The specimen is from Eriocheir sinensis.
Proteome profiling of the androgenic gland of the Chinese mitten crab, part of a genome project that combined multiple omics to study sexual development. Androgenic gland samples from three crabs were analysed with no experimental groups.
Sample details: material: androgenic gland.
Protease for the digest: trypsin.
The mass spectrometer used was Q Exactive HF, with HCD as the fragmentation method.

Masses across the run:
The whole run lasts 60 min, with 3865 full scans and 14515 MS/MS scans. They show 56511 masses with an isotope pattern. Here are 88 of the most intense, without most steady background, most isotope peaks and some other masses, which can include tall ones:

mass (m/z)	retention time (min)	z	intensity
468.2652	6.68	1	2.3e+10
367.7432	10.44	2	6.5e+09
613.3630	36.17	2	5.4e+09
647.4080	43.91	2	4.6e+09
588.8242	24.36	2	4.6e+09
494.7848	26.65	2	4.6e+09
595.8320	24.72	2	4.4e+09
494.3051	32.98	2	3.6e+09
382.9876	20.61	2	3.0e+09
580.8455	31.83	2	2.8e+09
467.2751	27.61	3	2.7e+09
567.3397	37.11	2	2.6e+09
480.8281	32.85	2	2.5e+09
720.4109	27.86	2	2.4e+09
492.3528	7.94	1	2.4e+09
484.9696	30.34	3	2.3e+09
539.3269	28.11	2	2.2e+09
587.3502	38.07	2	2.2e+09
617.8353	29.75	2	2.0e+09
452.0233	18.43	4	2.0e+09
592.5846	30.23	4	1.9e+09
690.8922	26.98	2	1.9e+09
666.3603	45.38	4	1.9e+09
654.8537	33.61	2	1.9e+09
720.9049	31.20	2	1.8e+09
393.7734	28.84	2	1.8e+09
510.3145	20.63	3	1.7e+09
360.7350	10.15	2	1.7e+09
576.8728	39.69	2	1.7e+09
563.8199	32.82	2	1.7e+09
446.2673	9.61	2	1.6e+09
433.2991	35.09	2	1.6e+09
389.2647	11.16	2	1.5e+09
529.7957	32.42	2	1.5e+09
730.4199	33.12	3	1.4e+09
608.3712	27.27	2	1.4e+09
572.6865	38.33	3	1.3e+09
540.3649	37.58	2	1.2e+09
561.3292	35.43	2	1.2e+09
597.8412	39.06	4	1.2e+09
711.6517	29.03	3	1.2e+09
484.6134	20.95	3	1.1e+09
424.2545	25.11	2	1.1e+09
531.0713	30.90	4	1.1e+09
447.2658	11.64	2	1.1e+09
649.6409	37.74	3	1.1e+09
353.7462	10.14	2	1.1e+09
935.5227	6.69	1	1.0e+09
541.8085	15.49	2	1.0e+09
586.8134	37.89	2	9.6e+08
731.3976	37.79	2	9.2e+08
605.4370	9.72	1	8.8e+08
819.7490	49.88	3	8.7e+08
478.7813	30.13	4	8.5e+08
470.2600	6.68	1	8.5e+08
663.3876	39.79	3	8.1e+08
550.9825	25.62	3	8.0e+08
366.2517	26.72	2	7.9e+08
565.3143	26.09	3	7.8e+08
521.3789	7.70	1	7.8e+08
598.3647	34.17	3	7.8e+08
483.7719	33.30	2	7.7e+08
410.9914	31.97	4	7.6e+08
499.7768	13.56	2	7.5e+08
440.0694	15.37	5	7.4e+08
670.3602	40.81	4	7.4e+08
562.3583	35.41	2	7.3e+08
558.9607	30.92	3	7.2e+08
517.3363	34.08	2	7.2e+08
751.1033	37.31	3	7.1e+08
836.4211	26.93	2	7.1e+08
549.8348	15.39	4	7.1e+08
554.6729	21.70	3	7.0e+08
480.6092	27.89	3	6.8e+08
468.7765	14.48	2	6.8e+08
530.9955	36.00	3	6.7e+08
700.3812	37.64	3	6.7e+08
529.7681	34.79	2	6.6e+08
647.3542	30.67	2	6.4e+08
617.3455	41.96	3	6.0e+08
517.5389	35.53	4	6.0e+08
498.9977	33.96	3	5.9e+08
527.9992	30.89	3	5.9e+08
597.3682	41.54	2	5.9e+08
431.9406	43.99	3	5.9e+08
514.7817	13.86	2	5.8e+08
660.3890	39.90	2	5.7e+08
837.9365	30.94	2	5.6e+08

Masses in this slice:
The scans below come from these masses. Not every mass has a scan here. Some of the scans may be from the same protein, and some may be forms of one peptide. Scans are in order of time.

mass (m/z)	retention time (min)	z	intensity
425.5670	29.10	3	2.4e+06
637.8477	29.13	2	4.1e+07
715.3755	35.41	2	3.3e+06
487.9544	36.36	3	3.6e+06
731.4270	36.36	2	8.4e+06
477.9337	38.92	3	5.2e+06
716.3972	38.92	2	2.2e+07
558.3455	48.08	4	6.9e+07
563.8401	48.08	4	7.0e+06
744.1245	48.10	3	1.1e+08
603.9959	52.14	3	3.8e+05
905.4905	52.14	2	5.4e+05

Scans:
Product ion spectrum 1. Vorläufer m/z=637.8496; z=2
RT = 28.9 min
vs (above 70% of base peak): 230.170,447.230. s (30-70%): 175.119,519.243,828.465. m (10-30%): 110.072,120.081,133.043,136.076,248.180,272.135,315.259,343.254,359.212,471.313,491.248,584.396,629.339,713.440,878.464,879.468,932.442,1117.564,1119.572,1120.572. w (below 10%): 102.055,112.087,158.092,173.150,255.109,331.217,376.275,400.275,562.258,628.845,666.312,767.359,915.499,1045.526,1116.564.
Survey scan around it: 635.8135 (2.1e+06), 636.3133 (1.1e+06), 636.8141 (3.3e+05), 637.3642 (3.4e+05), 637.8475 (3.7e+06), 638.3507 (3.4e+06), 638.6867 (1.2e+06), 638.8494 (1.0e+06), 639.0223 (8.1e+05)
Interpreted peaks:
* 175.119 = y1 +R
* 447.230 = y4 +SAN
* 562.258 = y5 +D
* 932.442 = y9
* 343.254 = b1 +(tmt)-L
* 400.275 = b2 +G
* 471.313 = b3 +A
* 584.396 = b4 +I
* 713.440 = b5 +E
* 828.465 = b6 +D
* 915.499 = b7 +S
* 158.092 = y1-NH3
* 272.135 = y2-NH3
* 315.259 = a1
* 628.845 = prec-H2O²⁺
* 629.339 = prec-NH3²⁺
* 102.055 = immonium E
* 112.087 = immonium R-NH3
* 230.170 = intact tag
Proposed peptides:
  (tmt)-LGAIEDSANR: 99%
From: Heat shock protein 83 (HSP90, A0AAF0YZZ3, Eriocheir sinensis)

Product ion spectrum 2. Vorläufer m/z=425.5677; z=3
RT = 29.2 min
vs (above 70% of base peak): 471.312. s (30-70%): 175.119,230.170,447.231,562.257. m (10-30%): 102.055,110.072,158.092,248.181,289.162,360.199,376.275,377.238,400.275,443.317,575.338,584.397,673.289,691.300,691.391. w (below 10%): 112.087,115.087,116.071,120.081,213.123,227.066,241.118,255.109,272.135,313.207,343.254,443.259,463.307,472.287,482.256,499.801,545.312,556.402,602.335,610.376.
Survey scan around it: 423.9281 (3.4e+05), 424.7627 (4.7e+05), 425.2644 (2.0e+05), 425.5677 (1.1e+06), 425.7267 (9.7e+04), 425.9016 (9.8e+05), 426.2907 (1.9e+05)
Same neutral mass as scan 1, in a different charge state and at about the same time. The peaks in common include that scan's b1, b2, b3, b4, y1, y4 and y5.
Interpreted peaks:
* 175.119 = y1 +R
* 289.162 = y2 +N
* 360.199 = y3 +A
* 447.231 = y4 +S
* 562.257 = y5 +D
* 691.300 = y6 +E
* 343.254 = b1 +(tmt)-L
* 400.275 = b2 +G
* 471.312 = b3 +A
* 584.397 = b4 +I
* 158.092 = y1-NH3
* 272.135 = y2-NH3
* 673.289 = y6-H2O
* 443.317 = a3
* 556.402 = a4
* 102.055 = immonium E
* 112.087 = immonium R-NH3
* 230.170 = intact tag
Proposed peptides:
  (tmt)-LGAIEDSANR: 99%
From: Heat shock protein 83 (HSP90, A0AAF0YZZ3, Eriocheir sinensis)

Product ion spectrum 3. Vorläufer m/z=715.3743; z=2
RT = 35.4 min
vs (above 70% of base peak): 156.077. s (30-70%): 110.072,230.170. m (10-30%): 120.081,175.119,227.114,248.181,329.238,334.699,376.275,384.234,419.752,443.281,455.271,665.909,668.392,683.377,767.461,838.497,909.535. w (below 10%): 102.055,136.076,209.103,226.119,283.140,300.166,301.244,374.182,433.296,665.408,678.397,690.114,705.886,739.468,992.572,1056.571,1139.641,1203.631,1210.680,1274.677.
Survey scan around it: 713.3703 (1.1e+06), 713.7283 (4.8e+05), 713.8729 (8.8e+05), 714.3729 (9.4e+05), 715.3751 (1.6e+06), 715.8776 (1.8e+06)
Interpreted peaks:
* 156.077 = y1 +H
* 227.114 = y2 +A
* 374.182 = y3 +F
* 329.238 = b1 +(tmt)-V
* 443.281 = b2 +N
* 668.392 = b4 +PQ
* 767.461 = b5 +V
* 838.497 = b6 +A
* 909.535 = b7 +A
* 1056.571 = b8 +M(ox)
* 1203.631 = b9 +F
* 1274.677 = b10 +A
* 209.103 = y2-H2O
* 992.572 = b8-CH4SO
* 1139.641 = b9-CH4SO
* 1210.680 = b10-CH4SO
* 301.244 = a1
* 739.468 = a5
* 683.377 = prec-CH4SO²⁺
* 226.119 = int. PQ
* 110.072 = immonium H
* 120.081 = immonium F
* 230.170 = intact tag
Proposed peptides:
  (tmt)-VNPQVAAM(ox)FAH: 99%
From: superoxide dismutase (MnSOD, I6LKW8, Eriocheir sinensis)

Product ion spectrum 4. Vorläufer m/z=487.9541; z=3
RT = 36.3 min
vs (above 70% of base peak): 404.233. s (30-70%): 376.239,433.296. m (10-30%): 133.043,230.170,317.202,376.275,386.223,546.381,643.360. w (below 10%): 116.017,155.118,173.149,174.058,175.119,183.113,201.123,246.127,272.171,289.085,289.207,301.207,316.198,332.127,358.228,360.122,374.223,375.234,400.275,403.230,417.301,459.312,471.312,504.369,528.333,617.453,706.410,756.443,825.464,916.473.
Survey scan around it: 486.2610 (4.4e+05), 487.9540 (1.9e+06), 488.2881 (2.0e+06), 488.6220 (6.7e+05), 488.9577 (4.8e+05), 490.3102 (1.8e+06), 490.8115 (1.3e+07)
Interpreted peaks:
* 376.275 = y1 +K(tmt)
* 433.296 = y2 +G
* 546.381 = y3 +L
* 706.410 = y4 +C(cam)
* 301.207 = b1 +(tmt)-A
* 400.275 = b2 +V
* 528.333 = b3 +Q
* 643.360 = b4 +N(deam)
* 756.443 = b5 +L
* 916.473 = b6 +C(cam)
* 133.043 = immonium C(cam)
* 230.170 = intact tag
Proposed peptides:
  (tmt)-AVQN(deam)LC(cam)LGK(tmt): 99%
From: a variant or close relative of Sarcoplasmic calcium-binding protein variant c (SCPc, A0A0B5JJZ2, Eriocheir sinensis)

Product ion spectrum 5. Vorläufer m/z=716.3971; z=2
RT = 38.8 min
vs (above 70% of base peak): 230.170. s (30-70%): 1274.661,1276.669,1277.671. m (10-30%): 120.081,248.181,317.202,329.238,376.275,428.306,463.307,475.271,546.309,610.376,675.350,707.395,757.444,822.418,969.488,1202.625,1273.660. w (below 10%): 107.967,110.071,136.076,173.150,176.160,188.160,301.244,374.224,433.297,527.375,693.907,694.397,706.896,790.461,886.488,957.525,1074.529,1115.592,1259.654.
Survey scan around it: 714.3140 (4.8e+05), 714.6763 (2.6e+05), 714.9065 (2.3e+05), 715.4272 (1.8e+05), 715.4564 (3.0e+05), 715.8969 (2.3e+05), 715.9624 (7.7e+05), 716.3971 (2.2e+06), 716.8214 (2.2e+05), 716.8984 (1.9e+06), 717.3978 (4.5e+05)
Interpreted peaks:
* 376.275 = y1 +K(tmt)
* 463.307 = y2 +S
* 610.376 = y3 +F
* 757.444 = y4 +F
* 886.488 = y5 +E
* 957.525 = y6 +A
* 1115.592 = y8 +GT
* 317.202 = b1 +(tmt)-S
* 374.224 = b2 +G
* 475.271 = b3 +T
* 546.309 = b4 +A
* 675.350 = b5 +E
* 822.418 = b6 +F
* 969.488 = b7 +F
* 707.395 = prec-H2O²⁺
* 120.081 = immonium F
* 230.170 = intact tag
Proposed peptides:
  (tmt)-SGTAEFFSK(tmt): 99%
From: Heat shock protein 83 (HSP90, A0AAF0YZZ3, Eriocheir sinensis)

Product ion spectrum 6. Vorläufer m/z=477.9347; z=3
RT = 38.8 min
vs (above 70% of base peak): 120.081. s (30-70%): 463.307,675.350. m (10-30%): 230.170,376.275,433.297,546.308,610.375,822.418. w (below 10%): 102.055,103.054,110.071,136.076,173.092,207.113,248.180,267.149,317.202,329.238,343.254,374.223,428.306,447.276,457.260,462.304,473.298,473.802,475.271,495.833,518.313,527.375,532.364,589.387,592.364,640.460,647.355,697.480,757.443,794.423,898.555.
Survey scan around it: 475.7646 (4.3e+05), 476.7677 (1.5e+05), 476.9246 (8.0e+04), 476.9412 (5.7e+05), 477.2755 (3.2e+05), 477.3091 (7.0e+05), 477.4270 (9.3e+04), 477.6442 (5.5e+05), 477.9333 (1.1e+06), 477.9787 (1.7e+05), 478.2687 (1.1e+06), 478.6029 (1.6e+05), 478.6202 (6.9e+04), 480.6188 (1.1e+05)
The same neutral mass as scan 5, at another charge and at about the same time. Shared peaks include scan 5's b3, b4, b5, b6, y1, y2, y3 and y4.
Interpreted peaks:
* 376.275 = y1 +K(tmt)
* 463.307 = y2 +S
* 610.375 = y3 +F
* 757.443 = y4 +F
* 317.202 = b1 +(tmt)-S
* 374.223 = b2 +G
* 475.271 = b3 +T
* 546.308 = b4 +A
* 675.350 = b5 +E
* 822.418 = b6 +F
* 592.364 = y3-H2O
* 457.260 = b3-H2O
* 447.276 = a3
* 518.313 = a4
* 647.355 = a5
* 794.423 = a6
* 173.092 = int. TA
* 102.055 = immonium E
* 120.081 = immonium F
* 230.170 = intact tag
Proposed peptides:
  (tmt)-SGTAEFFSK(tmt): 99%
From: Heat shock protein 83 (HSP90, A0AAF0YZZ3, Eriocheir sinensis)

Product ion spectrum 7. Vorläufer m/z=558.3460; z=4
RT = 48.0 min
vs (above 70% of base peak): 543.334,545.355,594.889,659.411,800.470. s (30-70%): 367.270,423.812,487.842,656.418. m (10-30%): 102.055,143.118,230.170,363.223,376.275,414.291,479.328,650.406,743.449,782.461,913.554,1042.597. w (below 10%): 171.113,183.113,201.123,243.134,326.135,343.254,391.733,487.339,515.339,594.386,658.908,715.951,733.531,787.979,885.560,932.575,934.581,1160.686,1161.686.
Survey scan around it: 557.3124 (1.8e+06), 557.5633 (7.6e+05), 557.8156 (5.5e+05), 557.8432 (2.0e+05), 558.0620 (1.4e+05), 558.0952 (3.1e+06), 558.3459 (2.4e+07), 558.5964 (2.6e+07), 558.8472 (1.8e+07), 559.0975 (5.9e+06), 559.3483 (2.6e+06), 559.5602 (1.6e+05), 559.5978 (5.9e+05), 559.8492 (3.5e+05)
Interpreted peaks:
* 376.275 = y1 +K(tmt)
* 733.531 = y2 +K(tmt)
* 367.270 = y2²⁺
* 423.812 = y3²⁺ +I
* 487.842 = y4²⁺ +Q
* 545.355 = y5²⁺ +D
* 594.889 = y6²⁺ +V
* 659.411 = y7²⁺ +E
* 715.951 = y8²⁺ +I
* 787.979 = y10²⁺ +SG
* 343.254 = b1 +(tmt)-L
* 414.291 = b2 +A
* 543.334 = b3 +E
* 656.418 = b4 +L
* 743.449 = b5 +S
* 800.470 = b6 +G
* 913.554 = b7 +I
* 1042.597 = b8 +E
* 479.328 = y4-NH3²⁺
* 650.406 = y7-H2O²⁺
* 782.461 = b6-H2O
* 515.339 = a3
* 885.560 = a7
* 143.118 = int. GI-CO
* 171.113 = int. GI
* 183.113 = int. LS-H2O
* 201.123 = int. LS
* 243.134 = int. EL
* 102.055 = immonium E
* 230.170 = intact tag
Proposed peptides:
  (tmt)-LAELSGIEVDQIK(tmt)K(tmt): 99%
From: superoxide dismutase (MnSOD, I6LKW8, Eriocheir sinensis)

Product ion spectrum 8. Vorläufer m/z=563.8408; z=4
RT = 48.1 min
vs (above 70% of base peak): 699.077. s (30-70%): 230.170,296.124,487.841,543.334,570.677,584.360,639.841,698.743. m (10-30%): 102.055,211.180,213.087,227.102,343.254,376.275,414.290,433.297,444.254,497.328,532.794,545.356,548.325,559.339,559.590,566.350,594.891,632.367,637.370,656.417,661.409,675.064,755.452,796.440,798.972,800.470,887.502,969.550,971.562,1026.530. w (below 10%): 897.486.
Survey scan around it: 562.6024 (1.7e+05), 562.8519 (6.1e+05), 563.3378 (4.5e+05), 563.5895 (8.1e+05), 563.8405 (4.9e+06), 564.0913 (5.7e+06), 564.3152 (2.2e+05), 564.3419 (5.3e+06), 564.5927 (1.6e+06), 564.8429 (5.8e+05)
Compared with scan 7, this peptide measures about 21.98 Da heavier. Recurring here: that scan's b2, b3, b4, b6, y1, y4²⁺, y5²⁺ and y6²⁺. Moved by the same mass, divided by the ion's charge: that scan's y10²⁺ to 798.972.
Interpreted peaks:
* 376.275 = y1 +K(tmt)
* 487.841 = y4²⁺ +QIK(tmt)
* 545.356 = y5²⁺ +D
* 594.891 = y6²⁺ +V
* 755.452 = y9²⁺ +GIE(na)
* 798.972 = y10²⁺ +S
* 570.677 = y11³⁺ +L
* 637.370 = y13³⁺ +AE
* 343.254 = b1 +(tmt)-L
* 414.290 = b2 +A
* 543.334 = b3 +E
* 656.417 = b4 +L
* 800.470 = b6 +SG
* 559.339 = prec-H2O⁴⁺
* 559.590 = prec-NH3⁴⁺
* 102.055 = immonium E
* 230.170 = intact tag
Proposed peptides:
  (tmt)-LAELSGIEVDQIK(tmt)K(tmt) plus a sodium ion in place of a proton (+21.982 Da), site not determined: 90%
From: superoxide dismutase (MnSOD, I6LKW8, Eriocheir sinensis)

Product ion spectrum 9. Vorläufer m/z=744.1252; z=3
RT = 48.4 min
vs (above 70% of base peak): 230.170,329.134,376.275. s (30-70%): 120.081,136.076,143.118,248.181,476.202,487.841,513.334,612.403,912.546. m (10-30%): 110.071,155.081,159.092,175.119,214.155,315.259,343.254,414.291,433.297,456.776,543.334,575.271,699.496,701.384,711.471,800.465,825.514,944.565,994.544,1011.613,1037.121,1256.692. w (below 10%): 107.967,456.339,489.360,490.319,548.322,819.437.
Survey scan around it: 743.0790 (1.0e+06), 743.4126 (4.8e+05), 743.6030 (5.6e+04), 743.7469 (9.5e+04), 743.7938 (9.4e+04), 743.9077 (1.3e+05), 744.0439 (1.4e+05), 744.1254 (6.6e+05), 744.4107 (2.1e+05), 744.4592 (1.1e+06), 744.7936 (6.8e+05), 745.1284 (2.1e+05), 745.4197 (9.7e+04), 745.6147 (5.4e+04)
Same neutral mass as scan 7, in a different charge state and at about the same time. Recurring here: that scan's b1, b2, b3, b6, y1 and y4²⁺.
Interpreted peaks:
* 376.275 = y1 +K(tmt)
* 487.841 = y4²⁺ +QIK(tmt)
* 944.565 = y13²⁺
* 343.254 = b1 +(tmt)-L
* 414.291 = b2 +A
* 543.334 = b3 +E
* 800.465 = b6 +LSG
* 1256.692 = b10
* 315.259 = a1
* 230.170 = intact tag
Proposed peptides:
  (tmt)-LAELSGIEVDQIK(tmt)K(tmt): 90%
From: superoxide dismutase (MnSOD, I6LKW8, Eriocheir sinensis)

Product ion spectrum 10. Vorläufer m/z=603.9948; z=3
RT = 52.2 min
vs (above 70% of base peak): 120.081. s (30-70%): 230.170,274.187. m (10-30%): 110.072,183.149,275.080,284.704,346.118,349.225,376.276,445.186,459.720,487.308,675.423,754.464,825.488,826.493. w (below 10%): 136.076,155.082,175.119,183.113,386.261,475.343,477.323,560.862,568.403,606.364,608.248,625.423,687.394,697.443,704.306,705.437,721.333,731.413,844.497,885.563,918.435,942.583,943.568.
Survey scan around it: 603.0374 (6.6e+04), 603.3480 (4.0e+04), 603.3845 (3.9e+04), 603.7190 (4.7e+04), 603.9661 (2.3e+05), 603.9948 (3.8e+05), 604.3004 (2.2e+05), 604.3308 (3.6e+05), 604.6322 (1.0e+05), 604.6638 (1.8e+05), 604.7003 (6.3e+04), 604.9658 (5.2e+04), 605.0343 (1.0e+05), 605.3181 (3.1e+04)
Interpreted peaks:
* 675.423 = y4
* 885.563 = y6 +PL
* 942.583 = y7 +G
* 275.080 = b2 +C(cam)N
* 346.118 = b3 +A
* 445.186 = b4 +V
* 608.248 = b5 +Y
* 721.333 = b6 +L
* 704.306 = b6-NH3
* 155.082 = int. GP
* 487.308 = int. K(tmt)E
* 568.403 = int. PLK(tmt)
* 625.423 = int. GPLK(tmt)
* 697.443 = int. PLK(tmt)E
* 120.081 = immonium F
* 136.076 = immonium Y
* 230.170 = intact tag
Proposed peptides:
  C(cam)NAVYLFGPLK(tmt)EVA: 99%
From: Sarcoplasmic calcium-binding protein variant c (SCPc, A0A0B5JJZ2, Eriocheir sinensis)

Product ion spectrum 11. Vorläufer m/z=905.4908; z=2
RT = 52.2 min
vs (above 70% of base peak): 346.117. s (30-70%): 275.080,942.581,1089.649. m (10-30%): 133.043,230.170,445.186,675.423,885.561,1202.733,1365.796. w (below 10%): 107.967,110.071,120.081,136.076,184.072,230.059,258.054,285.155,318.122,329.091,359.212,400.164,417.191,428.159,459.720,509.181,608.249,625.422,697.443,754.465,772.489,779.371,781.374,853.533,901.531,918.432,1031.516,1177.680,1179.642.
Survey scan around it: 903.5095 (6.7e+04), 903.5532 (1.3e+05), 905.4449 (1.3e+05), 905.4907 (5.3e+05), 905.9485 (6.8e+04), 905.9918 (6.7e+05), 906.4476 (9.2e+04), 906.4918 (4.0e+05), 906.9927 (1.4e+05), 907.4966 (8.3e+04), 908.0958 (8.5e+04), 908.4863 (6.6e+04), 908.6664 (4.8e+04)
Same neutral mass as scan 10, in a different charge state and at about the same time. Shared peaks include that scan's b2, b3, b4, b5, y4, y6 and y7.
Interpreted peaks:
* 675.423 = y4
* 885.561 = y6 +PL
* 942.581 = y7 +G
* 1089.649 = y8 +F
* 1202.733 = y9 +L
* 1365.796 = y10 +Y
* 275.080 = b2 +C(cam)N
* 346.117 = b3 +A
* 445.186 = b4 +V
* 608.249 = b5 +Y
* 258.054 = b2-NH3
* 329.091 = b3-NH3
* 428.159 = b4-NH3
* 133.043 = a1
* 318.122 = a3
* 417.191 = a4
* 285.155 = int. NAV
* 625.422 = int. GPLK(tmt)
* 697.443 = int. PLK(tmt)E
* 120.081 = immonium F
* 136.076 = immonium Y
* 230.170 = intact tag
Proposed peptides:
  C(cam)NAVYLFGPLK(tmt)EVA: 99%
From: Sarcoplasmic calcium-binding protein variant c (SCPc, A0A0B5JJZ2, Eriocheir sinensis)

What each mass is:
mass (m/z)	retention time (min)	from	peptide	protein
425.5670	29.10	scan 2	(tmt)-LGAIEDSANR	HSP90
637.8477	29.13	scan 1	(tmt)-LGAIEDSANR	HSP90
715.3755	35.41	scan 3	(tmt)-VNPQVAAM(ox)FAH	MnSOD
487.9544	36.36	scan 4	(tmt)-AVQN(deam)LC(cam)LGK(tmt)	a variant or close relative of SCPc
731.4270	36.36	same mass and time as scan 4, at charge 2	(tmt)-AVQN(deam)LC(cam)LGK(tmt)	a variant or close relative of SCPc
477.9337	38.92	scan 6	(tmt)-SGTAEFFSK(tmt)	HSP90
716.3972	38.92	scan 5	(tmt)-SGTAEFFSK(tmt)	HSP90
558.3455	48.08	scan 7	(tmt)-LAELSGIEVDQIK(tmt)K(tmt)	MnSOD
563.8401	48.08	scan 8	(tmt)-LAELSGIEVDQIK(tmt)K(tmt) with a sodium ion in place of a proton (+21.982 Da) (unlocalised)	MnSOD
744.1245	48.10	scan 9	(tmt)-LAELSGIEVDQIK(tmt)K(tmt)	MnSOD
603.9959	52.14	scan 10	C(cam)NAVYLFGPLK(tmt)EVA	SCPc
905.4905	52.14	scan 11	C(cam)NAVYLFGPLK(tmt)EVA	SCPc

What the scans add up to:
- Scans 1, 2, 5 and 6: 2 peptides of Heat shock protein 83 (HSP90, A0AAF0YZZ3, Eriocheir sinensis). These scans cover residues 167-175 and 490-499 of its 788 residues.
- Scans 3, 7, 8 and 9: 2 peptides of superoxide dismutase (MnSOD, I6LKW8, Eriocheir sinensis). These scans cover residues 15-28 and 64-74 of its 286 residues.
- Scans 4, 10 and 11: 2 peptides of Sarcoplasmic calcium-binding protein variant c (SCPc, A0A0B5JJZ2, Eriocheir sinensis) or of its close relatives.